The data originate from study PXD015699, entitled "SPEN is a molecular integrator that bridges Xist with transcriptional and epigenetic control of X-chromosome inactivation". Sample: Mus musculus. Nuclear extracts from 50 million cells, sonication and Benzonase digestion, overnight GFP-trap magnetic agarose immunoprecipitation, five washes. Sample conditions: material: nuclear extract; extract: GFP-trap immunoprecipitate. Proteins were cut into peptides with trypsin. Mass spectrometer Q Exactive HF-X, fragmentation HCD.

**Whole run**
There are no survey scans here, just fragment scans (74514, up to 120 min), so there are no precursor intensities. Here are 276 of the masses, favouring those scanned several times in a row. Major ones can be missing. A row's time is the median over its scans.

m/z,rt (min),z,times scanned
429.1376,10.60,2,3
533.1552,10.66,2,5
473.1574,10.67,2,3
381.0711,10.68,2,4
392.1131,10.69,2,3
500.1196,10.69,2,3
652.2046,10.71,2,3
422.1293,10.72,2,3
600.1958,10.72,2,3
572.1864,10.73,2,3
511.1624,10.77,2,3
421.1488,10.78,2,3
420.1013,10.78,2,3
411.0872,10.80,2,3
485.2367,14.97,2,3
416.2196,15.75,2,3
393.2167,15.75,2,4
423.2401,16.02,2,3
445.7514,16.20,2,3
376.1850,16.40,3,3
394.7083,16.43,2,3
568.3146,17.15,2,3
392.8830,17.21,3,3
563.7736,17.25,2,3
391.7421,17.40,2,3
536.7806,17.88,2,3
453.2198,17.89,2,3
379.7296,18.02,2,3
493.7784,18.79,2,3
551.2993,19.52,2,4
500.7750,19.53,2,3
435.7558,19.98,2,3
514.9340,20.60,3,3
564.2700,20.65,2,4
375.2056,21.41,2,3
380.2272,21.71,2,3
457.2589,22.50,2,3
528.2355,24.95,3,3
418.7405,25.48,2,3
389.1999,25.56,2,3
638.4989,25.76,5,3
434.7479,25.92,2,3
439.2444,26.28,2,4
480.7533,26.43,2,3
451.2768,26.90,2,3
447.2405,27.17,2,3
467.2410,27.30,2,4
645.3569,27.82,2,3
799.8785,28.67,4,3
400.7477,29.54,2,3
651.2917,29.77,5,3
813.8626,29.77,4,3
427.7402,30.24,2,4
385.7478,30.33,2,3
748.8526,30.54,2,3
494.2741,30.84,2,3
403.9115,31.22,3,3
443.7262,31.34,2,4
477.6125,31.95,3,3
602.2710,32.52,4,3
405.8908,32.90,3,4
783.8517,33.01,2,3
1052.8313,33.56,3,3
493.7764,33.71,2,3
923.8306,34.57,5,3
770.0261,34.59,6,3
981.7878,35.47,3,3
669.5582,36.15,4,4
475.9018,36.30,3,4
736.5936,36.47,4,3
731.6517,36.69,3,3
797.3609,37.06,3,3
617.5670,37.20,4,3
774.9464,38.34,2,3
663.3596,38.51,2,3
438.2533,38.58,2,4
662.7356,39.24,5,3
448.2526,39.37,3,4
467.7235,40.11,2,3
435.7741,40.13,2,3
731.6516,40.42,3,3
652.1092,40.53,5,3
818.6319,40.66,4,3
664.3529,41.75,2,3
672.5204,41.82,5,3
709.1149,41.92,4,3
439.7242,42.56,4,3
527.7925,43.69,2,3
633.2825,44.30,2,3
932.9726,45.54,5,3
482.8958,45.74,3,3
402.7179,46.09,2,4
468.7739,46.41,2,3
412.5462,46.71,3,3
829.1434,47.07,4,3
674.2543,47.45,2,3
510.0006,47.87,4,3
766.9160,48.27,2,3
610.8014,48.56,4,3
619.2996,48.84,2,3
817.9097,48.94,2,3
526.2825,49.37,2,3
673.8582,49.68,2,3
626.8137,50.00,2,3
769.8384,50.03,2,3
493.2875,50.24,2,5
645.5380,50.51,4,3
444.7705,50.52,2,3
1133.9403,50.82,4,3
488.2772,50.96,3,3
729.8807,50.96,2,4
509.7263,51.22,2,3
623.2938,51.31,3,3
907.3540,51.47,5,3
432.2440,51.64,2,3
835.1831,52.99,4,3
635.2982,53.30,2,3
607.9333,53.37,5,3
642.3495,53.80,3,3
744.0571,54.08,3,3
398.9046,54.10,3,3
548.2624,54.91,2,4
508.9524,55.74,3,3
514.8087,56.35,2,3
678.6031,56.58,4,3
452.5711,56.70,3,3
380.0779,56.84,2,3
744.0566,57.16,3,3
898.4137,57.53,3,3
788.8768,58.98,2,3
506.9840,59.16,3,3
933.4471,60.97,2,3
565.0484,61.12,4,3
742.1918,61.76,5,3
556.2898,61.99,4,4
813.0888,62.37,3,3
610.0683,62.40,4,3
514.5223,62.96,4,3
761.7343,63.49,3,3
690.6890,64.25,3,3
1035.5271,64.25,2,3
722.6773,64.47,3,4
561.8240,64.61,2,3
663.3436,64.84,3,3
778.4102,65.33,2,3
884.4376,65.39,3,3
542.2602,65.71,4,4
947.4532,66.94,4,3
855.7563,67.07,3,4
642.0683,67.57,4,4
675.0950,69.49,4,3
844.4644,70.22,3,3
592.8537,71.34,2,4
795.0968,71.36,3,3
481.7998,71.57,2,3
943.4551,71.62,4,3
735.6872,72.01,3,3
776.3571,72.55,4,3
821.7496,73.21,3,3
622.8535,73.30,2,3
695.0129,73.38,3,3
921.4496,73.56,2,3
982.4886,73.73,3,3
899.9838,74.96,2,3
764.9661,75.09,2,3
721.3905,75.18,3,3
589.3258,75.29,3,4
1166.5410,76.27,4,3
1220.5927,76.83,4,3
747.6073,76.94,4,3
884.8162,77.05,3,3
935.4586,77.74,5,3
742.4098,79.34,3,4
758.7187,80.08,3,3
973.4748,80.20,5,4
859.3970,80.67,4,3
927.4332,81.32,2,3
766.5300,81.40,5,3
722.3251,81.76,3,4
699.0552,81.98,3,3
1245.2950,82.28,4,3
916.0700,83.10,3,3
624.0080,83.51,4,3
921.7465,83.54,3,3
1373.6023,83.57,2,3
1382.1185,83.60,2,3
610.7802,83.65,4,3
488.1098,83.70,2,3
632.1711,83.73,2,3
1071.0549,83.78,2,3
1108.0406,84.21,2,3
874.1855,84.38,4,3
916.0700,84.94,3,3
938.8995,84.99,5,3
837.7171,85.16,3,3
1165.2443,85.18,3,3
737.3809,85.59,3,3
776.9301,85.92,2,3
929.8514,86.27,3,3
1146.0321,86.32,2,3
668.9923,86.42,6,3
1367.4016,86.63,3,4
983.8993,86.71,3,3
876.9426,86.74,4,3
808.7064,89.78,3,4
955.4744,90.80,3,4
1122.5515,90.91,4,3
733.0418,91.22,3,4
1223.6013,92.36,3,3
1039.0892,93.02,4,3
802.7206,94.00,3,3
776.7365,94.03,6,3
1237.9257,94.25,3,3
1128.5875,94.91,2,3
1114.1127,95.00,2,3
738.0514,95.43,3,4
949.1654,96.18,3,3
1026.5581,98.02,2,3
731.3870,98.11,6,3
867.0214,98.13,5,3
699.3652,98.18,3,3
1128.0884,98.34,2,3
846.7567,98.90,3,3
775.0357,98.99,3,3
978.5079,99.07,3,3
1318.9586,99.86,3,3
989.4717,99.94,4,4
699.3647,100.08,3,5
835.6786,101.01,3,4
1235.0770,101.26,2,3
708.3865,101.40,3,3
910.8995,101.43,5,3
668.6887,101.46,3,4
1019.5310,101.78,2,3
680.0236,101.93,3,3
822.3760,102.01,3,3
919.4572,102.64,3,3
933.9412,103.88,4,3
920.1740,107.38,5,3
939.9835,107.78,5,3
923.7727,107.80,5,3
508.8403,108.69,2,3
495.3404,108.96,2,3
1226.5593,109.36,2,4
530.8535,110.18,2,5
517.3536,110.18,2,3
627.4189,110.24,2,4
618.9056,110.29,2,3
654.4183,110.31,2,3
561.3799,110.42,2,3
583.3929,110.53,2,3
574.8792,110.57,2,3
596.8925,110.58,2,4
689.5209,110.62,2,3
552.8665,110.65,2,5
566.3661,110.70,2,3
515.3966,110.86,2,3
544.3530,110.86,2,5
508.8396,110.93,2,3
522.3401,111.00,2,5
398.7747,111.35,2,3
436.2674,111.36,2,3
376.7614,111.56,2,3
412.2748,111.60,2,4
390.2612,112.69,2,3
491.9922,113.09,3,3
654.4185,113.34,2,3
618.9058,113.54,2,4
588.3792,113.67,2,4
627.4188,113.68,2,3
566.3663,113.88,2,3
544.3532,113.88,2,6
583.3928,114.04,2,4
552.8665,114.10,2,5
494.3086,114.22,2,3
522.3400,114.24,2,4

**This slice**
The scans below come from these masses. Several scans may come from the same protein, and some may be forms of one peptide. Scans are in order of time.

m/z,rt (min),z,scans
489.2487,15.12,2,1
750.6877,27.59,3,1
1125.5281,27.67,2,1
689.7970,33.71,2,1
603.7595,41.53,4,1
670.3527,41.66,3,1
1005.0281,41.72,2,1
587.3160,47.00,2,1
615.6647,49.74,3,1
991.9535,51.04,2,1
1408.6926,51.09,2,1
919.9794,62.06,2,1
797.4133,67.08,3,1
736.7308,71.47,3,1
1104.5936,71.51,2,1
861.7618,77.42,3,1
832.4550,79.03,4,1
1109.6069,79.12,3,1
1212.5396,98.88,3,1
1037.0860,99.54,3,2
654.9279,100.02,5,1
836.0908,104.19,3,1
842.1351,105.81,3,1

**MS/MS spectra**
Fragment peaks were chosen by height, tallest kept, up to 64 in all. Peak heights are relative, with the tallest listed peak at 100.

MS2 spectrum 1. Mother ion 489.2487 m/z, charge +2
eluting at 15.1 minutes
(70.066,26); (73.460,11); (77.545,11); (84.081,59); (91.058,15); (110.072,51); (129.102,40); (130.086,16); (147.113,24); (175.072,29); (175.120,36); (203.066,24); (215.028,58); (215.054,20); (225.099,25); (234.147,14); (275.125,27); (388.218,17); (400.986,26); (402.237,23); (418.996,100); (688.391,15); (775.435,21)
Peak labels: 147.11 -> y(1) | 234.15 -> y(2) | 402.24 -> y(4) | 688.39 -> y(7) | 775.44 -> y(8) | 388.22 -> y(8) 2+ | 203.07 -> b(2) | 129.10 -> y(1)-H2O | 130.09 -> y(1)-NH3 | 175.07 -> a(2) | 70.07 -> imm. P | 84.08 -> imm. K-NH3
Putative peptide: DSSGTKPASK, firm, 99%
Source protein: Host cell factor 1 (Hcfc1, Q61191)

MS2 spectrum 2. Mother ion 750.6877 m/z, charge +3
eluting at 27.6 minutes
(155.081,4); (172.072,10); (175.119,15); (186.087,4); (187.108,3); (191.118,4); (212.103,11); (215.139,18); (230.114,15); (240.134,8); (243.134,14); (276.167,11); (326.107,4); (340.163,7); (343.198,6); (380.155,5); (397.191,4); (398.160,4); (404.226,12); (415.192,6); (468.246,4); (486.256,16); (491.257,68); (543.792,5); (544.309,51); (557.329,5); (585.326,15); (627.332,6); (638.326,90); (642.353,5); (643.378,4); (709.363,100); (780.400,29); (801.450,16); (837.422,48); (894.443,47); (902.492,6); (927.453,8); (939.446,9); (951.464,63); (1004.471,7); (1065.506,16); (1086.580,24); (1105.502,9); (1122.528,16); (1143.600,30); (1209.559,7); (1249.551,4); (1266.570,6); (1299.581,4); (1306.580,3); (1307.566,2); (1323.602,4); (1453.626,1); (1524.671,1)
Peak labels: 175.12 -> y(1) | 276.17 -> y(2) | 404.23 -> y(3) | 491.26 -> y(4) | 638.33 -> y(5) | 709.36 -> y(6) | 780.40 -> y(7) | 837.42 -> y(8) | 894.44 -> y(9) | 951.46 -> y(10) | 1065.51 -> y(11) | 1122.53 -> y(12) | 1209.56 -> y(13) | 1323.60 -> y(15) | 1004.47 -> y(22) 2+ | 243.13 -> b(2) | 486.26 -> b(4) | 585.33 -> b(5) | 927.45 -> b(9) | 1299.58 -> b(14) | 1105.50 -> y(12)-NH3 | 1249.55 -> y(14)-NH3 | 1306.58 -> y(15)-NH3 | 468.25 -> b(4)-H2O | 1453.63 -> b(17)-NH3 | 1524.67 -> b(18)-NH3 | 215.14 -> a(2) | 557.33 -> a(5) | 172.07 -> int. GN | 186.09 -> int. GGA | 212.10 -> int. QT-H2O | 230.11 -> int. QT | 343.20 -> int. KDV
Putative peptide: IEKDVGGNNGGSGNGGGAAFSQTR, firm, 99%
Source protein: Transcription factor Sp1 (Sp1, O89090)

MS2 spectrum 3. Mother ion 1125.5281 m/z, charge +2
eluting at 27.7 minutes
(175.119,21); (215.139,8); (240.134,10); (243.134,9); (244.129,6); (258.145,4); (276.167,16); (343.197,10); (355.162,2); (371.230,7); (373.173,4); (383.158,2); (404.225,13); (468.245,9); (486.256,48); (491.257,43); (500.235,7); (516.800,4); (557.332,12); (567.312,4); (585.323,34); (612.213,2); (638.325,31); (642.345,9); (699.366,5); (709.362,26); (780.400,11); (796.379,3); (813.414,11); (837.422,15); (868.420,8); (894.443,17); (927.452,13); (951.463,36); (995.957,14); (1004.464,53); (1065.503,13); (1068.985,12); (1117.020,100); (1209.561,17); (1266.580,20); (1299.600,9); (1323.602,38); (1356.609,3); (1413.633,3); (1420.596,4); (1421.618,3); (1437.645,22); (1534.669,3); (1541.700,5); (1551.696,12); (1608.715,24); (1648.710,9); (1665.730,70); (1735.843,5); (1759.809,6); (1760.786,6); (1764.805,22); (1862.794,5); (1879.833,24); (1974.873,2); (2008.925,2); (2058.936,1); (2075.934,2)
Same neutral mass as scan 2, at another charge and at about the same time. Shared peaks include that scan's y(7), y(8), y(9), y(10), y(11), y(13), y(15) and y(22) 2+.
Peak labels: 175.12 -> y(1) | 276.17 -> y(2) | 404.23 -> y(3) | 491.26 -> y(4) | 638.33 -> y(5) | 709.36 -> y(6) | 780.40 -> y(7) | 837.42 -> y(8) | 894.44 -> y(9) | 951.46 -> y(10) | 1065.50 -> y(11) | 1209.56 -> y(13) | 1266.58 -> y(14) | 1323.60 -> y(15) | 1437.65 -> y(16) | 1551.70 -> y(17) | 1608.72 -> y(18) | 1665.73 -> y(19) | 1764.81 -> y(20) | 1879.83 -> y(21) | 1004.46 -> y(22) 2+ | 1068.99 -> y(23) 2+ | 243.13 -> b(2) | 371.23 -> b(3) | 486.26 -> b(4) | 585.32 -> b(5) | 642.35 -> b(6) | 699.37 -> b(7) | 813.41 -> b(8) | 927.45 -> b(9) | 1299.60 -> b(14) | 1356.61 -> b(15) | 1413.63 -> b(16) | 1541.70 -> b(18) | 1759.81 -> b(20) | 1974.87 -> b(22) | 2075.93 -> b(23) | 1534.67 -> y(17)-NH3 | 1648.71 -> y(19)-NH3 | 1862.79 -> y(21)-NH3 | 995.96 -> y(22)-NH3 2+ | 468.25 -> b(4)-H2O | 567.31 -> b(5)-H2O | 796.38 -> b(8)-NH3 | 215.14 -> a(2) | 557.33 -> a(5) | 1117.02 -> precursor-NH3 2+ | 240.13 -> int. EK-H2O | 244.13 -> int. KD | 258.15 -> int. EK | 343.20 -> int. KDV | 355.16 -> int. EKD-H2O | 373.17 -> int. EKD
Putative peptide: IEKDVGGNNGGSGNGGGAAFSQTR, firm, 99%
Source protein: Transcription factor Sp1 (Sp1, O89090)

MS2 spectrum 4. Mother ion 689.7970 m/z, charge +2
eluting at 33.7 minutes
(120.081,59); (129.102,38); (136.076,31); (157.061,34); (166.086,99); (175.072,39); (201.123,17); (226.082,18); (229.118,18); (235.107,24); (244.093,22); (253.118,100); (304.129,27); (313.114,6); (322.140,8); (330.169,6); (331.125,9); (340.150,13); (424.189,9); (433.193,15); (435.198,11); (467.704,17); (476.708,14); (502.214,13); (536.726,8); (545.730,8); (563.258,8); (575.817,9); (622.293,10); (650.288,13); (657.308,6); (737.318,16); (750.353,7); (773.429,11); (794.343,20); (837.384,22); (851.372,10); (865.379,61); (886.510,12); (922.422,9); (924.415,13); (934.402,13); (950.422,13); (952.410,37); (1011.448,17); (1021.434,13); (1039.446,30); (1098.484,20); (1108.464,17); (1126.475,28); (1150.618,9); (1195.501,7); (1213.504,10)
Peak labels: 166.09 -> y(1) | 253.12 -> y(2) | 340.15 -> y(3) | 435.20 -> b(3) | 563.26 -> b(4) | 650.29 -> b(5) | 737.32 -> b(6) | 794.34 -> b(7) | 865.38 -> b(8) | 433.19 -> b(8) 2+ | 952.41 -> b(9) | 476.71 -> b(9) 2+ | 1039.45 -> b(10) | 1126.48 -> b(11) | 1213.50 -> b(12) | 235.11 -> y(2)-H2O | 322.14 -> y(3)-H2O | 424.19 -> b(8)-H2O 2+ | 934.40 -> b(9)-H2O | 467.70 -> b(9)-H2O 2+ | 1021.43 -> b(10)-H2O | 1108.46 -> b(11)-H2O | 1195.50 -> b(12)-H2O | 622.29 -> a(5) | 837.38 -> a(8) | 924.42 -> a(9) | 1011.45 -> a(10) | 1098.48 -> a(11) | 157.06 -> int. SS-H2O | 175.07 -> int. SS | 120.08 -> imm. F | 136.08 -> imm. Y
Putative peptide: DYRQSSGASSSSF, firm, 99%
Source protein: ATP-dependent RNA helicase DDX3X (Ddx3x, Q62167) (or a close relative)

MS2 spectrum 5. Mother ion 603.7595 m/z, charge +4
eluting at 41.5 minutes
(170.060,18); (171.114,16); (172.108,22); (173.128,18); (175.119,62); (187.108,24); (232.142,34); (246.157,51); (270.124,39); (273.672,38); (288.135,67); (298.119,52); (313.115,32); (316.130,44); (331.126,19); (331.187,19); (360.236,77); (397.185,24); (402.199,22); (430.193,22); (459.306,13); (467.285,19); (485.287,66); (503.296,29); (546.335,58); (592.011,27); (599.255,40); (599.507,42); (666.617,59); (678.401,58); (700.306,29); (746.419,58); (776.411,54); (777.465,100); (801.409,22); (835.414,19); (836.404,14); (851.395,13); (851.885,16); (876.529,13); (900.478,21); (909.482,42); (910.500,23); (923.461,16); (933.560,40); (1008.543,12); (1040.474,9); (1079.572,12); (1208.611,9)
Peak labels: -
Putative peptide: no confident match
Part of the spectrum fits: SAVTGGKEAVYSGVQSLR/3 at m/z 603.66, with 175.12 -> y(1) | 503.30 -> y(4) | 746.42 -> y(7) | 801.41 -> b(9) | 900.48 -> b(10) | 909.48 -> y(8) | 1008.54 -> y(9)

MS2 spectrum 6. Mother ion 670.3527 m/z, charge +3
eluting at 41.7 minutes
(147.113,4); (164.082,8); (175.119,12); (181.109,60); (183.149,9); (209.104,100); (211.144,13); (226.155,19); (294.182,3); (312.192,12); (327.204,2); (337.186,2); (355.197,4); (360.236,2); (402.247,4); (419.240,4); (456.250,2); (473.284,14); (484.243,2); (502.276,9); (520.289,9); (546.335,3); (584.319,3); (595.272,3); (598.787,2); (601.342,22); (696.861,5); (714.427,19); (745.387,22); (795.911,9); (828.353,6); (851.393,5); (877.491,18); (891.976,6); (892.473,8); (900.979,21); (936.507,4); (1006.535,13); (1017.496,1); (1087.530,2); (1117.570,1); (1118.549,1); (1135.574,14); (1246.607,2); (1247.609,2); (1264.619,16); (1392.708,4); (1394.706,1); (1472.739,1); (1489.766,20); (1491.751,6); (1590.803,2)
Peak labels: 175.12 -> y(1) | 402.25 -> y(3) | 473.28 -> y(4) | 601.34 -> y(5) | 714.43 -> y(6) | 877.49 -> y(7) | 1006.54 -> y(8) | 1135.57 -> y(9) | 1264.62 -> y(10) | 1392.71 -> y(11) | 696.86 -> y(11) 2+ | 1489.77 -> y(12) | 745.39 -> y(12) 2+ | 1590.80 -> y(13) | 795.91 -> y(13) 2+ | 900.98 -> y(15) 2+ | 936.51 -> y(16) 2+ | 209.10 -> b(2) | 419.24 -> b(4) | 520.29 -> b(5) | 584.32 -> y(5)-NH3 | 1117.57 -> y(9)-H2O | 1118.55 -> y(9)-NH3 | 1246.61 -> y(10)-H2O | 1472.74 -> y(12)-NH3 | 891.98 -> y(15)-H2O 2+ | 892.47 -> y(15)-NH3 2+ | 502.28 -> b(5)-H2O | 181.11 -> a(2) | 183.15 -> int. PL-CO | 211.14 -> int. PL | 226.16 -> int. PK | 294.18 -> int. PLT-H2O | 312.19 -> int. PLT | 327.20 -> int. TPK | 337.19 -> int. PKE-H2O | 355.20 -> int. PKE | 484.24 -> int. PKEE | 1247.61 -> y(10)-H2O 13C
Putative peptide: HAPLTPKEEEYLQAQVR, firm, 99%
Source protein: DNA (cytosine-5)-methyltransferase 3-like (Dnmt3l, Q9CWR8)

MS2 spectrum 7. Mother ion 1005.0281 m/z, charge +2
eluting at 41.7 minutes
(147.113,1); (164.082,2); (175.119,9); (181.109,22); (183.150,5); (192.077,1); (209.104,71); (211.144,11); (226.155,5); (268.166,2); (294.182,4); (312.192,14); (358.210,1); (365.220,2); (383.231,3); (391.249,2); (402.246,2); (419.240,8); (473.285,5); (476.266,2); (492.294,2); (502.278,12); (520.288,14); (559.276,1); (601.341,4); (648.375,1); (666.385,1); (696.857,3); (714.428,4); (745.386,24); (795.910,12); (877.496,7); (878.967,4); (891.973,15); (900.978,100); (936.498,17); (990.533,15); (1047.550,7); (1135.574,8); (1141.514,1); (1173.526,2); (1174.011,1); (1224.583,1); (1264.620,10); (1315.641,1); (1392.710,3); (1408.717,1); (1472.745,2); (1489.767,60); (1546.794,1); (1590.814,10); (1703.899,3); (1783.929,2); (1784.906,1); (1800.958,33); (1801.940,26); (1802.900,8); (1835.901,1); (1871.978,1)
The same neutral mass as scan 6, in a different charge state and at about the same time. Recurring here: that scan's y(11), y(11) 2+, y(12), y(12) 2+, y(13), y(13) 2+, y(15) 2+ and y(16) 2+.
Peak labels: 175.12 -> y(1) | 402.25 -> y(3) | 473.29 -> y(4) | 601.34 -> y(5) | 714.43 -> y(6) | 877.50 -> y(7) | 1135.57 -> y(9) | 1264.62 -> y(10) | 1392.71 -> y(11) | 696.86 -> y(11) 2+ | 1489.77 -> y(12) | 745.39 -> y(12) 2+ | 1590.81 -> y(13) | 795.91 -> y(13) 2+ | 1703.90 -> y(14) | 1800.96 -> y(15) | 900.98 -> y(15) 2+ | 1871.98 -> y(16) | 936.50 -> y(16) 2+ | 209.10 -> b(2) | 419.24 -> b(4) | 520.29 -> b(5) | 1408.72 -> b(12) | 1472.75 -> y(12)-NH3 | 1783.93 -> y(15)-NH3 | 891.97 -> y(15)-H2O 2+ | 502.28 -> b(5)-H2O | 181.11 -> a(2) | 391.25 -> a(4) | 492.29 -> a(5) | 183.15 -> int. PL-CO | 211.14 -> int. PL | 226.16 -> int. PK | 294.18 -> int. PLT-H2O | 312.19 -> int. PLT | 383.23 -> int. APLT | 666.39 -> int. PLTPKE
Putative peptide: HAPLTPKEEEYLQAQVR, firm, 99%
Source protein: DNA (cytosine-5)-methyltransferase 3-like (Dnmt3l, Q9CWR8)

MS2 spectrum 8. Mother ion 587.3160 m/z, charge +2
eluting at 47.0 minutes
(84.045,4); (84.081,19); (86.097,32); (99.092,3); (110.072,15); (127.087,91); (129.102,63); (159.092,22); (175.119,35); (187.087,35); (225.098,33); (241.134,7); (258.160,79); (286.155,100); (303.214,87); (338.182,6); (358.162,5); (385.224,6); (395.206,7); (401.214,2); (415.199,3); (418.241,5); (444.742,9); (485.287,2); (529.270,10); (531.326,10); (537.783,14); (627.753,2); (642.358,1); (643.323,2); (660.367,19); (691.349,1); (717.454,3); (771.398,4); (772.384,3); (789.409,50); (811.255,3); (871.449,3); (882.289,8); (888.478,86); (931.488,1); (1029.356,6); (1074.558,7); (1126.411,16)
Peak labels: 175.12 -> y(1) | 303.21 -> y(2) | 418.24 -> y(3) | 531.33 -> y(4) | 660.37 -> y(5) | 789.41 -> y(6) | 395.21 -> y(6) 2+ | 888.48 -> y(7) | 444.74 -> y(7) 2+ | 1074.56 -> y(8) | 537.78 -> y(8) 2+ | 286.16 -> b(2) | 385.22 -> b(3) | 401.21 -> y(3)-NH3 | 642.36 -> y(5)-H2O | 771.40 -> y(6)-H2O | 772.38 -> y(6)-NH3 | 871.45 -> y(7)-NH3 | 529.27 -> y(8)-NH3 2+ | 258.16 -> a(2) | 358.16 -> int. VEE | 415.20 -> int. WVE | 84.05 -> imm. E-H2O | 84.08 -> imm. K-NH3 | 86.10 -> imm. L/I | 159.09 -> imm. W
Putative peptide: VWVEEIDKR, tentative, 50%; else VWVEELDKR, tentative, 50%
Source protein: ATP-dependent RNA helicase DDX3X (Ddx3x, Q62167) (or a close relative)

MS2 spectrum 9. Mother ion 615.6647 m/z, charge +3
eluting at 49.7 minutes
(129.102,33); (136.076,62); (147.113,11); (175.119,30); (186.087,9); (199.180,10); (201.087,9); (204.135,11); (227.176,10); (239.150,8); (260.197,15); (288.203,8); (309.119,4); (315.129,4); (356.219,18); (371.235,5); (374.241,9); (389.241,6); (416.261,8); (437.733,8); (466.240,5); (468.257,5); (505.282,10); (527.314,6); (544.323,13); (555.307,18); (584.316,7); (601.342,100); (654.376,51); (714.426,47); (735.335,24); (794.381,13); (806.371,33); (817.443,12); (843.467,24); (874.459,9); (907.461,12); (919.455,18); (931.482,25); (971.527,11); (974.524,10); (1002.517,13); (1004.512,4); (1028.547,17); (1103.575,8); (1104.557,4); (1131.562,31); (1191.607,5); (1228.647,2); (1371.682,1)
Peak labels: 175.12 -> y(1) | 288.20 -> y(2) | 416.26 -> y(3) | 544.32 -> y(4) | 601.34 -> y(5) | 714.43 -> y(6) | 843.47 -> y(7) | 971.53 -> y(9) | 1028.55 -> y(10) | 1191.61 -> y(11) | 555.31 -> b(5) | 654.38 -> b(6) | 817.44 -> b(7) | 874.46 -> b(8) | 437.73 -> b(8) 2+ | 931.48 -> b(9) | 466.24 -> b(9) 2+ | 1002.52 -> b(10) | 1131.56 -> b(11) | 584.32 -> y(5)-NH3 | 239.15 -> b(2)-NH3 | 527.31 -> a(5) | 974.52 -> a(10) | 186.09 -> int. GQ | 201.09 -> int. AE | 315.13 -> int. GGAE | 136.08 -> imm. Y
Putative peptide: VRPCVVYGGAEIGQQIR, firm, 99%
Source protein: ATP-dependent RNA helicase DDX3X (Ddx3x, Q62167)

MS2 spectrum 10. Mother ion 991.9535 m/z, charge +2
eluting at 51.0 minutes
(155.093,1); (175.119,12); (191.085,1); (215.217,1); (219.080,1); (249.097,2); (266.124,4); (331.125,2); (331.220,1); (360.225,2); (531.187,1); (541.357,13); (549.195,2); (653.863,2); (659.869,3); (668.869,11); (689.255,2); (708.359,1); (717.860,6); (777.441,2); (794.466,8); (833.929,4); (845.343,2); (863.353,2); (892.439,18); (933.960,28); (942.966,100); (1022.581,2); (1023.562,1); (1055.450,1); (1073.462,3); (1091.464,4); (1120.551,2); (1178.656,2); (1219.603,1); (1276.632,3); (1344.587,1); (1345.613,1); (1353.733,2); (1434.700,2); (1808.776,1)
Peak labels: 175.12 -> y(1) | 331.22 -> y(2) | 541.36 -> y(4) | 708.36 -> y(5) | 892.44 -> y(7) | 1120.55 -> y(9) | 1219.60 -> y(10) | 1276.63 -> y(11) | 1434.70 -> y(13) | 717.86 -> y(13) 2+ | 219.08 -> b(2) | 549.20 -> b(6) | 863.35 -> b(10) | 1091.46 -> b(12) | 1808.78 -> b(18) | 794.47 -> y(7)-H3PO4 | 1022.58 -> y(9)-H3PO4 | 1178.66 -> y(11)-H3PO4 | 668.87 -> y(13)-H3PO4 2+ | 833.93 -> y(17)-H3PO4 2+ | 531.19 -> b(6)-H2O | 689.26 -> b(8)-H2O | 845.34 -> b(10)-H2O | 1073.46 -> b(12)-H2O | 1344.59 -> b(15)-H3PO4 | 191.09 -> a(2) | 942.97 -> precursor-H3PO4 2+ | 331.13 -> int. GTGD
Putative peptide: SMGTGDSAGVEVPSS[+79.9663]PLRR, good, 95%
Source protein: Zinc finger C3HC-type protein 1 (Zc3hc1, Q80YV2)

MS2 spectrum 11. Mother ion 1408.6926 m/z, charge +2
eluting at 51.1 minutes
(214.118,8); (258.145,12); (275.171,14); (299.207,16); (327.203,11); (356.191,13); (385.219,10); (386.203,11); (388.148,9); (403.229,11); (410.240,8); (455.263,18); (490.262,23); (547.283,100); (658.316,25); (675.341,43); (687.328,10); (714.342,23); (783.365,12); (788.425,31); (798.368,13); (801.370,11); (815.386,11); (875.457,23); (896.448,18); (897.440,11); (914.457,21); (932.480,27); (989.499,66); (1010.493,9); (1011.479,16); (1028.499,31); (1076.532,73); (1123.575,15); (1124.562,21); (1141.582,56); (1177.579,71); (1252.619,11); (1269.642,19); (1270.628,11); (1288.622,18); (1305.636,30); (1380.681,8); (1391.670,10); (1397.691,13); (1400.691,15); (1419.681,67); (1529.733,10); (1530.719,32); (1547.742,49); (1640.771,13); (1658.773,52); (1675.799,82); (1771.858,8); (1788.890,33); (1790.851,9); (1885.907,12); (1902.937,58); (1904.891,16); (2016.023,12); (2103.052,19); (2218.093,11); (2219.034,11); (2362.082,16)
Peak labels: 275.17 -> y(2) | 403.23 -> y(3) | 490.26 -> y(4) | 547.28 -> y(5) | 675.34 -> y(6) | 788.43 -> y(7) | 875.46 -> y(8) | 932.48 -> y(9) | 989.50 -> y(10) | 1076.53 -> y(11) | 1177.58 -> y(12) | 1305.64 -> y(13) | 1419.68 -> y(14) | 1547.74 -> y(15) | 1675.80 -> y(16) | 1788.89 -> y(17) | 1902.94 -> y(18) | 2016.02 -> y(19) | 2103.05 -> y(20) | 214.12 -> b(3) | 327.20 -> b(4) | 455.26 -> b(5) | 714.34 -> b(8) | 801.37 -> b(9) | 914.46 -> b(10) | 1028.50 -> b(11) | 1141.58 -> b(12) | 1269.64 -> b(13) | 1397.69 -> b(14) | 258.15 -> y(2)-NH3 | 385.22 -> y(3)-H2O | 386.20 -> y(3)-NH3 | 658.32 -> y(6)-NH3 | 1288.62 -> y(13)-NH3 | 1529.73 -> y(15)-H2O | 1530.72 -> y(15)-NH3 | 1658.77 -> y(16)-NH3 | 1771.86 -> y(17)-NH3 | 1885.91 -> y(18)-NH3 | 783.37 -> b(9)-H2O | 896.45 -> b(10)-H2O | 1010.49 -> b(11)-H2O | 1011.48 -> b(11)-NH3 | 1123.58 -> b(12)-H2O | 1124.56 -> b(12)-NH3 | 1252.62 -> b(13)-NH3 | 1380.68 -> b(14)-NH3 | 299.21 -> a(4) | 356.19 -> int. NIQ | 388.15 -> int. QGSD
Putative peptide: VGGLQGSDSLNIQQNQTSGGSLQGSQQK, firm, 98%
Source protein: Transcription factor Sp1 (Sp1, O89090)

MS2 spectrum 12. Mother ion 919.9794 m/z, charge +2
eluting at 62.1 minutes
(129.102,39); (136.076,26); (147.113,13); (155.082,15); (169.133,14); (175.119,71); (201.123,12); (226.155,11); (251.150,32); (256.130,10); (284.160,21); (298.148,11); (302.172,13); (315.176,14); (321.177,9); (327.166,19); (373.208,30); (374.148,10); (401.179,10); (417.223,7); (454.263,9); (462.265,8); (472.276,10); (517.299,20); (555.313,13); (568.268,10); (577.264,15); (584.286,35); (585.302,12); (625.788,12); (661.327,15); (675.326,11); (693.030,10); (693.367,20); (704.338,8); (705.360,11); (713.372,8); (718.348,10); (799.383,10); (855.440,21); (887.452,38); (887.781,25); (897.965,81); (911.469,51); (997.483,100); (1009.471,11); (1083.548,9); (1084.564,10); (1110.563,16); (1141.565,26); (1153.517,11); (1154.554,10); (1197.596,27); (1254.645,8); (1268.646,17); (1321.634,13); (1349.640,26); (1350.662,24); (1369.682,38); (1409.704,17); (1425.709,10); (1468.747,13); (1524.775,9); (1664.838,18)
Peak labels: 175.12 -> y(1) | 799.38 -> y(6) | 1141.57 -> y(10) | 1254.65 -> y(11) | 1425.71 -> y(13) | 1524.78 -> y(14) | 315.18 -> b(3) | 585.30 -> b(6) | 1664.84 -> b(16) | 401.18 -> y(3)-NH3 | 1350.66 -> y(12)-H2O | 298.15 -> b(3)-NH3 | 555.31 -> b(12)-H2O 2+ | 911.47 -> precursor-NH3 2+ | 373.21 -> int. LATS
Putative peptide: TGRVGNLGLATSFFNER, good, 90%
Source protein: ATP-dependent RNA helicase DDX3X (Ddx3x, Q62167) (or a close relative)

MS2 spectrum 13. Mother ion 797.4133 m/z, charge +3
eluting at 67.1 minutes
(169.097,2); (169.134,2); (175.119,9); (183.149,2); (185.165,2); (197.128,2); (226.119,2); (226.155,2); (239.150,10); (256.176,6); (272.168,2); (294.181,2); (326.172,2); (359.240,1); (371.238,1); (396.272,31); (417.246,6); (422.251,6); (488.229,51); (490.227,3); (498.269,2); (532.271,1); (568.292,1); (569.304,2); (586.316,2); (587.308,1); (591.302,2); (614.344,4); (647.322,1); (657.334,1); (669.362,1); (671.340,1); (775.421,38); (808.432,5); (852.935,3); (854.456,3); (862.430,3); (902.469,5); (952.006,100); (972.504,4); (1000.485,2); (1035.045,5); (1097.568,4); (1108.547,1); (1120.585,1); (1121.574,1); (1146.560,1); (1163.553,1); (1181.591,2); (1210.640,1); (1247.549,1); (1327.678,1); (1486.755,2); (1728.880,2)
Peak labels: 175.12 -> y(1) | 417.25 -> y(3) | 532.27 -> y(4) | 614.34 -> y(10) 2+ | 852.94 -> y(15) 2+ | 902.47 -> y(16) 2+ | 952.01 -> y(17) 2+ | 256.18 -> b(2) | 488.23 -> b(4) | 1163.55 -> b(11) | 671.34 -> y(5)-NH3 | 1097.57 -> y(9)-NH3 | 1210.64 -> y(10)-NH3 | 239.15 -> b(2)-NH3 | 1035.05 -> b(19)-H2O 2+
Putative peptide: VRPC[+31.9898]VVYGGAEIGQQIRDLER, tentative, 40%; else something else, tentative, 60%
Source protein: ATP-dependent RNA helicase DDX3X (Ddx3x, Q62167), if the peptide is right

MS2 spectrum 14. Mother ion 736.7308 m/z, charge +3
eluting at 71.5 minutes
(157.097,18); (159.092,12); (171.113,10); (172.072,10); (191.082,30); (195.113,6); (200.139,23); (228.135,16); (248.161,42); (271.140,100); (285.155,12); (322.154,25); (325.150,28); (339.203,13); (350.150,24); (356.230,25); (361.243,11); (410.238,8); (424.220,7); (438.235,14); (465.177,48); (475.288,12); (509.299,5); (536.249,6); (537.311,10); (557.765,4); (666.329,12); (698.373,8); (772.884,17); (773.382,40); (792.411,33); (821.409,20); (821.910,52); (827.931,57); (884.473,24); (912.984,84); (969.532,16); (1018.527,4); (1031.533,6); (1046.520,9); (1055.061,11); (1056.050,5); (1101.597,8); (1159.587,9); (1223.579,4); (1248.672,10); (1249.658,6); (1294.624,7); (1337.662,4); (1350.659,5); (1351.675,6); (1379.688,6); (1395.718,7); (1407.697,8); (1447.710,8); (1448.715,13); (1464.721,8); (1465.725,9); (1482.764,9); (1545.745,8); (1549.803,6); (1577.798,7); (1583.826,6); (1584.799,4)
Peak labels: 248.16 -> y(2) | 361.24 -> y(3) | 475.29 -> y(4) | 1101.60 -> y(9) | 1248.67 -> y(10) | 698.37 -> y(11) 2+ | 1482.76 -> y(12) | 1583.83 -> y(13) | 792.41 -> y(13) 2+ | 827.93 -> y(14) 2+ | 884.47 -> y(15) 2+ | 912.98 -> y(16) 2+ | 969.53 -> y(17) 2+ | 1055.06 -> y(19) 2+ | 157.10 -> b(2) | 271.14 -> b(3) | 1350.66 -> b(13) | 1031.53 -> b(19) 2+ | 1465.73 -> y(12)-NH3 | 424.22 -> b(5)-NH3 | 537.31 -> b(6)-NH3 | 171.11 -> int. LG | 172.07 -> int. GN | 200.14 -> int. NL-CO | 228.14 -> int. NL | 285.16 -> int. GNL
Putative peptide: VGNLGLATSFFNERNINITK, tentative, 50%; else VGNLGLATSFFNERNLNITK, tentative, 50%
Source protein: ATP-dependent RNA helicase DDX3X (Ddx3x, Q62167) (or a close relative)
Further peaks fit a co-eluting peptide: YWDVPPPGFEHITPMQYK/3 at m/z 735.69, with 350.15 -> b(2) | 438.24 -> y(3) | 465.18 -> b(3) | 666.33 -> y(5) | 1447.71 -> y(12)

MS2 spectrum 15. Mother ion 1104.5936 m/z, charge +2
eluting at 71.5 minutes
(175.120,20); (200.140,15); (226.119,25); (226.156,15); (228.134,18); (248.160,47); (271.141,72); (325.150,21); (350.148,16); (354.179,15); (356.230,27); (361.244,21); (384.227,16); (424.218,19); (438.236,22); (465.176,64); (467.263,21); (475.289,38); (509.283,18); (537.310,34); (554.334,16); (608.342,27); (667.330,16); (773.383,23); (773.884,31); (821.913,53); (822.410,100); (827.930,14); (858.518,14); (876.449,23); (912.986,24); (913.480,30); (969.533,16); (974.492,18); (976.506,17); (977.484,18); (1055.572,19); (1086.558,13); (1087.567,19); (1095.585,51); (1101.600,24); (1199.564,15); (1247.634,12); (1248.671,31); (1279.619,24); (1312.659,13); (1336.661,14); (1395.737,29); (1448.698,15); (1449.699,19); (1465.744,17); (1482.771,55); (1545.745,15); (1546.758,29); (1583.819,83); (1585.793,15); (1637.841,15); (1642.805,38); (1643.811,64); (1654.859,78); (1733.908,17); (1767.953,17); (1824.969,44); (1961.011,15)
Peak labels: 248.16 -> y(2) | 361.24 -> y(3) | 475.29 -> y(4) | 858.52 -> y(7) | 1101.60 -> y(9) | 1248.67 -> y(10) | 1395.74 -> y(11) | 1482.77 -> y(12) | 1583.82 -> y(13) | 1654.86 -> y(14) | 827.93 -> y(14) 2+ | 1767.95 -> y(15) | 1824.97 -> y(16) | 912.99 -> y(16) 2+ | 969.53 -> y(17) 2+ | 271.14 -> b(3) | 384.23 -> b(4) | 554.33 -> b(6) | 1733.91 -> b(16) | 1961.01 -> b(18) | 1465.74 -> y(12)-NH3 | 1637.84 -> y(14)-NH3 | 424.22 -> b(5)-NH3 | 537.31 -> b(6)-NH3 | 608.34 -> b(7)-NH3 | 356.23 -> a(4) | 1095.59 -> precursor-H2O 2+ | 200.14 -> int. NL-CO | 228.13 -> int. NL
Putative peptide: VGNLGLATSFFNERNINITK, tentative, 50%; else VGNLGLATSFFNERNLNITK, tentative, 50%
Source protein: ATP-dependent RNA helicase DDX3X (Ddx3x, Q62167) (or a close relative)

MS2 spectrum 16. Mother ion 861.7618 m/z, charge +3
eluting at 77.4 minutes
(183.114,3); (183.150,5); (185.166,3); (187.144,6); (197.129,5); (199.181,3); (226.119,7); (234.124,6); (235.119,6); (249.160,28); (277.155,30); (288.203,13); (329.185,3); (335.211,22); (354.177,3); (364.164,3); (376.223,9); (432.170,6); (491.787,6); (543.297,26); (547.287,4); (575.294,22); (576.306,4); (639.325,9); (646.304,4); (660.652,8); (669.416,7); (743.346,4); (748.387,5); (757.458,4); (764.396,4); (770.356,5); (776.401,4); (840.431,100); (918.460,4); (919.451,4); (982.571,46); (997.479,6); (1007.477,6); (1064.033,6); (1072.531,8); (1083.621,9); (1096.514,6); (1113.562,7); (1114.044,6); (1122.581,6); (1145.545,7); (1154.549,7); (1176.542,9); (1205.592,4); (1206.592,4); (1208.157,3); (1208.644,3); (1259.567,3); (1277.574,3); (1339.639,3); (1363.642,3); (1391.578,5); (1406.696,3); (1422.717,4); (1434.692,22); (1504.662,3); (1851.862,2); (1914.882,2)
Peak labels: 669.42 -> y(5) | 335.21 -> y(5) 2+ | 575.29 -> y(9) 2+ | 277.16 -> b(2) | 376.22 -> b(3) | 1206.59 -> b(10) | 1434.69 -> b(12) | 543.30 -> y(9)-CH4SO 2+ | 1145.55 -> y(19)-NH3 2+ | 249.16 -> a(2) | 1406.70 -> a(12) | 840.43 -> precursor-CH4SO 3+
Putative peptide: YLVLDEADRMLDM[+15.9949]GFEPQIRR, good, 90%
Source protein: ATP-dependent RNA helicase DDX3X (Ddx3x, Q62167) (or a close relative)

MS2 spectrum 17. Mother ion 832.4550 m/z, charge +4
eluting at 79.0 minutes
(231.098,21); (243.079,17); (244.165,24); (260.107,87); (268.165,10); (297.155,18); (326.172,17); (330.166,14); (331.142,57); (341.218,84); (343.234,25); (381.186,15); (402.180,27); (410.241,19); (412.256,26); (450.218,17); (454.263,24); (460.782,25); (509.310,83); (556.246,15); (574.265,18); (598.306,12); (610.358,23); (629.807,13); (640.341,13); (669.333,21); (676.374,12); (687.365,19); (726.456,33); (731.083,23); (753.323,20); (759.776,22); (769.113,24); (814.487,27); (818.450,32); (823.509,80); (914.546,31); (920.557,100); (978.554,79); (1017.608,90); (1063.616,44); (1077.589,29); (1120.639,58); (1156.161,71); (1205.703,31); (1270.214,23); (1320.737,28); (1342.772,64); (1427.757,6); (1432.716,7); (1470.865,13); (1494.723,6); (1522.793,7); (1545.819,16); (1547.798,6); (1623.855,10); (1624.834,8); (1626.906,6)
Peak labels: 343.23 -> y(3) | 726.46 -> y(7) | 823.51 -> y(8) | 412.26 -> y(8) 2+ | 920.56 -> y(9) | 460.78 -> y(9) 2+ | 1017.61 -> y(10) | 509.31 -> y(10) 2+ | 1342.77 -> y(13) | 1470.87 -> y(14) | 978.55 -> y(19) 2+ | 1063.62 -> y(21) 2+ | 1120.64 -> y(22) 2+ | 1156.16 -> y(23) 2+ | 1205.70 -> y(24) 2+ | 1270.21 -> y(25) 2+ | 1320.74 -> y(26) 2+ | 260.11 -> b(2) | 331.14 -> b(3) | 402.18 -> b(4) | 574.27 -> b(6) | 243.08 -> b(2)-NH3 | 669.33 -> b(7)-H2O | 231.10 -> int. TE | 268.17 -> int. APV | 326.17 -> int. PDL | 330.17 -> int. TEV | 410.24 -> int. PPSK | 454.26 -> int. KPDL
Putative peptide: MQAAATLTEVANGIESLGVKPDLPPPPSKAPVK, firm, 99%
Source protein: Host cell factor 1 (Hcfc1, Q61191)

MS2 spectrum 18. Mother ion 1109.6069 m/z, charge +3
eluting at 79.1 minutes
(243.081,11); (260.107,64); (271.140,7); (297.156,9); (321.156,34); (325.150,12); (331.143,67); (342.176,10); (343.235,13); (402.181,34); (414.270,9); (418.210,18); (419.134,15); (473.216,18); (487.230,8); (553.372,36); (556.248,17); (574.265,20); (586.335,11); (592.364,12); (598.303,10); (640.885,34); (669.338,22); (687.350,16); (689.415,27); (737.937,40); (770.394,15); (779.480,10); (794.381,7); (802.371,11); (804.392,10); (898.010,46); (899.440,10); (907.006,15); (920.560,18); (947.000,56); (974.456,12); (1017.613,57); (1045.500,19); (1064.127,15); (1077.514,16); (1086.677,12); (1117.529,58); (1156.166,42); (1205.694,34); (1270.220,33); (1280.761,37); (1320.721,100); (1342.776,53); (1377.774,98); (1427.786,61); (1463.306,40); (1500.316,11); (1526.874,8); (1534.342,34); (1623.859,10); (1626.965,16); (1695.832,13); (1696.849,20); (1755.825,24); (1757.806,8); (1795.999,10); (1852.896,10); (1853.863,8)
The same neutral mass as scan 17, at another charge and at about the same time. Shared peaks include that scan's y(3), y(9), y(10), y(13), y(23) 2+, y(24) 2+, y(25) 2+ and y(26) 2+.
Peak labels: 343.24 -> y(3) | 414.27 -> y(4) | 920.56 -> y(9) | 1017.61 -> y(10) | 1342.78 -> y(13) | 1626.97 -> y(16) | 1156.17 -> y(23) 2+ | 1205.69 -> y(24) 2+ | 1270.22 -> y(25) 2+ | 1320.72 -> y(26) 2+ | 1427.79 -> y(28) 2+ | 1463.31 -> y(29) 2+ | 1534.34 -> y(31) 2+ | 260.11 -> b(2) | 331.14 -> b(3) | 402.18 -> b(4) | 473.22 -> b(5) | 574.27 -> b(6) | 687.35 -> b(7) | 243.08 -> b(2)-NH3 | 556.25 -> b(6)-H2O | 669.34 -> b(7)-H2O | 770.39 -> b(8)-H2O | 899.44 -> b(9)-H2O | 271.14 -> int. QAA | 342.18 -> int. QAAA
Putative peptide: MQAAATLTEVANGIESLGVKPDLPPPPSKAPVK, good, 90%
Source protein: Host cell factor 1 (Hcfc1, Q61191)

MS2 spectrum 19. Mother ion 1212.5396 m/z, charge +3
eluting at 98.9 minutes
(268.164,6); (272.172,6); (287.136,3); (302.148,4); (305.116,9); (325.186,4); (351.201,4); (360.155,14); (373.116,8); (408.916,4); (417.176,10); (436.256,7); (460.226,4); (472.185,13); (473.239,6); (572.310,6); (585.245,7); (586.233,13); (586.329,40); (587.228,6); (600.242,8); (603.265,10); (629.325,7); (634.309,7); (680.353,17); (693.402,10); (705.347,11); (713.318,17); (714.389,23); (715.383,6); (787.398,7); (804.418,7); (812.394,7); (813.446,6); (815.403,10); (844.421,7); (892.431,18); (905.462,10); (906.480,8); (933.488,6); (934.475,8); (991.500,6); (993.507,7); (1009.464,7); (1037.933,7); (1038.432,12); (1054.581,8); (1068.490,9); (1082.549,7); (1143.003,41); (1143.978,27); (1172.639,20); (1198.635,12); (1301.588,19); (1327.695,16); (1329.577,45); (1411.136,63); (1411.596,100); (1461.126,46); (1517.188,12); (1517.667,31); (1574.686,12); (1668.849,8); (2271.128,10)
Peak labels: 1037.93 -> y(17) 2+ | 1143.00 -> y(19) 2+ | 1329.58 -> y(23) 2+ | 1517.19 -> y(26) 2+ | 1574.69 -> y(27) 2+ | 603.27 -> b(5) | 815.40 -> b(7) | 585.25 -> b(5)-H2O | 1038.43 -> y(17) 2+ 13C
Putative peptide: WGPFDLVYGSTQPLGS[-18.0106]SCDRCPGWYM[+15.9949]FQFHR, speculative, 10%; else WGPFDLVYGSTQPLGSSCD[-18.0106]RCPGWYM[+15.9949]FQFHR, speculative, 10%; else WGPFDLVYGSTQPLGSS[-18.0106]CDRCPGWYM[+15.9949]FQFHR, speculative, 10%; else something else, fair, 70%
Source protein: DNA (cytosine-5)-methyltransferase 3-like (Dnmt3l, Q9CWR8), if the peptide is right

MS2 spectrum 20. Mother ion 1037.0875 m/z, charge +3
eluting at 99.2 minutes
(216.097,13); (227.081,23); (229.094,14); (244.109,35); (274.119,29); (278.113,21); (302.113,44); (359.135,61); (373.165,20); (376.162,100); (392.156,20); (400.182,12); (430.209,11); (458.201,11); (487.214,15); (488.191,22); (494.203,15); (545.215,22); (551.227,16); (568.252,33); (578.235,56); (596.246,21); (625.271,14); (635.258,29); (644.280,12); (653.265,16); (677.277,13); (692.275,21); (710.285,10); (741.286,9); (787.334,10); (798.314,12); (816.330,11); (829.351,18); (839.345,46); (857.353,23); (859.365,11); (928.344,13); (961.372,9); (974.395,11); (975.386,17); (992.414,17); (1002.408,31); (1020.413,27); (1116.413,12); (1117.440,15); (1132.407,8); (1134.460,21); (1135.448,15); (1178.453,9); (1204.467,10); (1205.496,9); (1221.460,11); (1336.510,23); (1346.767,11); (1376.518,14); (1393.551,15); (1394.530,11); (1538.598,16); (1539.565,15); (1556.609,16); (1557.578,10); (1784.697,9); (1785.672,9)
Peak labels: 677.28 -> y(5) | 376.16 -> b(5) | 596.25 -> b(7) | 653.27 -> b(8) | 710.29 -> b(9) | 857.35 -> b(10) | 1020.41 -> b(11) | 1134.46 -> b(12) | 1336.51 -> b(14) | 1393.55 -> b(15) | 1556.61 -> b(16) | 1784.70 -> b(19) | 359.14 -> y(3)-NH3 | 545.22 -> y(4)-NH3 | 816.33 -> y(7)-NH3 | 244.11 -> b(3)-H2O | 578.24 -> b(7)-H2O | 635.26 -> b(8)-H2O | 692.28 -> b(9)-H2O | 839.35 -> b(10)-H2O | 1002.41 -> b(11)-H2O | 1117.44 -> b(12)-NH3 | 1204.47 -> b(13)-NH3 | 1376.52 -> b(15)-NH3 | 1538.60 -> b(16)-H2O | 1539.57 -> b(16)-NH3 | 568.25 -> a(7) | 625.27 -> a(8) | 216.10 -> int. SQ | 229.09 -> int. GGN | 274.12 -> int. DW-CO | 278.11 -> int. YN | 302.11 -> int. DW | 373.17 -> int. WW | 392.16 -> int. NYN | 400.18 -> int. QGVD | 458.20 -> int. GVDW | 488.19 -> int. DWW
Putative peptide: GFGGGGYGGFYNSDGYGGNYNSQGVDWWGN, good, 90%
Source protein: ATP-dependent RNA helicase DDX3X (Ddx3x, Q62167)

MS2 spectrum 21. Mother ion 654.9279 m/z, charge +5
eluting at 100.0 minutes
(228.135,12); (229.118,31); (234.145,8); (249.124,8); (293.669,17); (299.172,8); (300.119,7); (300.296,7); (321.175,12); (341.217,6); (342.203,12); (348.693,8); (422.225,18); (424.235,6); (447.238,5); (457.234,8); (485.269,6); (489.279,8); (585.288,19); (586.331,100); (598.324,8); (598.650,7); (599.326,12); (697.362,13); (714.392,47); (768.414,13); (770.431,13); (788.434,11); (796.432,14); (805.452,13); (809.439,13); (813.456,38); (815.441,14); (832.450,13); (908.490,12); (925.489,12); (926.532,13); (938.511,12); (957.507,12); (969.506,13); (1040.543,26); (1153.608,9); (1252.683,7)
Peak labels: 447.24 -> y(3) | 229.12 -> b(2) | 342.20 -> b(3) | 457.23 -> b(4)
Putative peptide: DLLDLLVEAKQEVPSWLENM[+15.9949]AFEHHYK, tentative, 60%; else something else, tentative, 40%
Source protein: ATP-dependent RNA helicase DDX3X (Ddx3x, Q62167) (or a close relative), if the peptide is right

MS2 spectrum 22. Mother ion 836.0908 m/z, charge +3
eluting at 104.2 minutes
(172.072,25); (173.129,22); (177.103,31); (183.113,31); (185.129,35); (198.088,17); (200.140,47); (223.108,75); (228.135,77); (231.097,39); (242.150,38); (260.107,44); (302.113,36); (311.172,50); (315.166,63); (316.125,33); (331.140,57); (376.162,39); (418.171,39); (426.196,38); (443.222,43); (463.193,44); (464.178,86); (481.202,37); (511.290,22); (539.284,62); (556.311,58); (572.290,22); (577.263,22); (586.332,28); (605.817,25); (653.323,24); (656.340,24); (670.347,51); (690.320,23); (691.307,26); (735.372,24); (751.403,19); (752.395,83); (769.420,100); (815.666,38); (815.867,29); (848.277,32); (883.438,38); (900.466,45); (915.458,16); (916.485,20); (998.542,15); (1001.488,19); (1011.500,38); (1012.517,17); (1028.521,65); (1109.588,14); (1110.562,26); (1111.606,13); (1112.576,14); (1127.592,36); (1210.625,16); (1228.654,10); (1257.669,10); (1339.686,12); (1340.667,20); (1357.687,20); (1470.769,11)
Peak labels: 223.11 -> y(2) | 481.20 -> y(5) | 185.13 -> b(2) | 443.22 -> b(5) | 556.31 -> b(6) | 670.35 -> b(7) | 769.42 -> b(8) | 900.47 -> b(9) | 1028.52 -> b(10) | 1127.59 -> b(11) | 1228.65 -> b(12) | 1357.69 -> b(13) | 1470.77 -> b(14) | 376.16 -> y(4)-H2O | 463.19 -> y(5)-H2O | 464.18 -> y(5)-NH3 | 577.26 -> y(6)-NH3 | 690.32 -> y(7)-H2O | 691.31 -> y(7)-NH3 | 426.20 -> b(5)-NH3 | 539.28 -> b(6)-NH3 | 653.32 -> b(7)-NH3 | 751.40 -> b(8)-H2O | 752.40 -> b(8)-NH3 | 883.44 -> b(9)-NH3 | 1011.50 -> b(10)-NH3 | 1109.59 -> b(11)-H2O | 1110.56 -> b(11)-NH3 | 1210.63 -> b(12)-H2O | 1339.69 -> b(13)-H2O | 1340.67 -> b(13)-NH3 | 172.07 -> int. GN | 200.14 -> int. IN-CO | 228.14 -> int. IN | 231.10 -> int. TE | 242.15 -> int. LQ | 260.11 -> int. MQ | 315.17 -> int. SIN | 316.13 -> int. SGNG
Putative peptide: LANSGINVMQVTELQSINISGNGF, firm, 99%
Source protein: Transcription factor Sp1 (Sp1, O89090)

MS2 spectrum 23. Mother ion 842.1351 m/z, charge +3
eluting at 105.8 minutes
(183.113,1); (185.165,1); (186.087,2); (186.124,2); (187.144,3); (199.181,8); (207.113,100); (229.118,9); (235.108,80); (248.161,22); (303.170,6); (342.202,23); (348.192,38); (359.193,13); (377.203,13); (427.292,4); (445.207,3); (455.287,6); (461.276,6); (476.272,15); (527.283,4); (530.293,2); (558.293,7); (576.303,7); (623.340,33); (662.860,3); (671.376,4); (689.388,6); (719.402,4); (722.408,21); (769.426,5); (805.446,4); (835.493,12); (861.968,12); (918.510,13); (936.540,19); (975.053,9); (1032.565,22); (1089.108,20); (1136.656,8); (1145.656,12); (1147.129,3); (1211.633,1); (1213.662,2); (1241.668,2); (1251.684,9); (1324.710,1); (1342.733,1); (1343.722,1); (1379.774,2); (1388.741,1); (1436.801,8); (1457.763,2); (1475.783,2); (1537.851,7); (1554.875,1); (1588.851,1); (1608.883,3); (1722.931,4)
Peak labels: 248.16 -> y(2) | 377.20 -> y(3) | 476.27 -> y(4) | 623.34 -> y(5) | 722.41 -> y(6) | 835.49 -> y(7) | 936.54 -> y(8) | 1136.66 -> y(10) | 1251.68 -> y(11) | 1379.77 -> y(12) | 1436.80 -> y(13) | 1537.85 -> y(14) | 769.43 -> y(14) 2+ | 1608.88 -> y(15) | 1722.93 -> y(16) | 861.97 -> y(16) 2+ | 918.51 -> y(17) 2+ | 975.05 -> y(18) 2+ | 1032.57 -> y(19) 2+ | 1089.11 -> y(20) 2+ | 1145.66 -> y(21) 2+ | 235.11 -> b(2) | 348.19 -> b(3) | 461.28 -> b(4) | 576.30 -> b(5) | 689.39 -> b(6) | 1388.74 -> b(13) | 1475.78 -> b(14) | 1588.85 -> b(15) | 359.19 -> y(3)-H2O | 303.17 -> y(5)-H2O 2+ | 558.29 -> b(5)-H2O | 671.38 -> b(6)-H2O | 1457.76 -> b(14)-H2O | 207.11 -> a(2) | 186.09 -> int. NA | 186.12 -> int. GK | 229.12 -> int. LD | 342.20 -> int. LLD | 427.29 -> int. LTLV | 455.29 -> int. LLDL
Putative peptide: SFLLDLLNATGKDSLTLVFVETK, firm, 99%
Source protein: ATP-dependent RNA helicase DDX3X (Ddx3x, Q62167) (or a close relative)

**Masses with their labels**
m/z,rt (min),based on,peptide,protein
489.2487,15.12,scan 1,DSSGTKPASK,Hcfc1
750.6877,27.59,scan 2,IEKDVGGNNGGSGNGGGAAFSQTR,Sp1
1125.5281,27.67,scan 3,IEKDVGGNNGGSGNGGGAAFSQTR,Sp1
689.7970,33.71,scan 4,DYRQSSGASSSSF,Ddx3x (or a close relative)
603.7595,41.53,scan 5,unknown,-
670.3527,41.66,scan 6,HAPLTPKEEEYLQAQVR,Dnmt3l
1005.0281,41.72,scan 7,HAPLTPKEEEYLQAQVR,Dnmt3l
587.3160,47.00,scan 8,VWVEEIDKR (I or L uncertain),Ddx3x (or a close relative)
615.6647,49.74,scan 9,VRPCVVYGGAEIGQQIR,Ddx3x
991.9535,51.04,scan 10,SMGTGDSAGVEVPSS[+79.9663]PLRR,Zc3hc1
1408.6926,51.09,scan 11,VGGLQGSDSLNIQQNQTSGGSLQGSQQK,Sp1
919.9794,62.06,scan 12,TGRVGNLGLATSFFNER,Ddx3x (or a close relative)
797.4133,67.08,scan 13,VRPC[+31.9898]VVYGGAEIGQQIRDLER (only a guess),"Ddx3x, if the peptide is right"
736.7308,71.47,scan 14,VGNLGLATSFFNERNINITK (I or L uncertain),Ddx3x (or a close relative)
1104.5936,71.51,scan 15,VGNLGLATSFFNERNINITK (I or L uncertain),Ddx3x (or a close relative)
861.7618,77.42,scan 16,YLVLDEADRMLDM[+15.9949]GFEPQIRR,Ddx3x (or a close relative)
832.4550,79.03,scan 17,MQAAATLTEVANGIESLGVKPDLPPPPSKAPVK,Hcfc1
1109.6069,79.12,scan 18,MQAAATLTEVANGIESLGVKPDLPPPPSKAPVK,Hcfc1
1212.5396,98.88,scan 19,WGPFDLVYGSTQPLGS[-18.0106]SCDRCPGWYM[+15.9949]FQFHR (only a guess),"Dnmt3l, if the peptide is right"
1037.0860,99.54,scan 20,GFGGGGYGGFYNSDGYGGNYNSQGVDWWGN,Ddx3x
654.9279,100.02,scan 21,DLLDLLVEAKQEVPSWLENM[+15.9949]AFEHHYK (uncertain),"Ddx3x (or a close relative), if the peptide is right"
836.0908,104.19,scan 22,LANSGINVMQVTELQSINISGNGF,Sp1
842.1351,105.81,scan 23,SFLLDLLNATGKDSLTLVFVETK,Ddx3x (or a close relative)

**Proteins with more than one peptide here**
- Scans 1, 17 and 18: 2 peptides of Host cell factor 1 (Hcfc1, Q61191). These scans cover residues 1785-1817 and 2016-2025 of its 2045 residues.
- Scans 2, 3, 11 and 22: 3 peptides of Transcription factor Sp1 (Sp1, O89090). These scans cover residues 17-40, 361-388 and 761-784 of its 784 residues.
- Scans 4, 8, 9, 12, 14, 15, 16, 20 and 23: 8 peptides of ATP-dependent RNA helicase DDX3X (Ddx3x, Q62167). These scans cover residues 295-311, 343-363, 420-451, 532-554, 601-613 and 633-662 of its 662 residues. 6 of the peptides could also come from a close relative. Scans 13 and 21 may belong here too.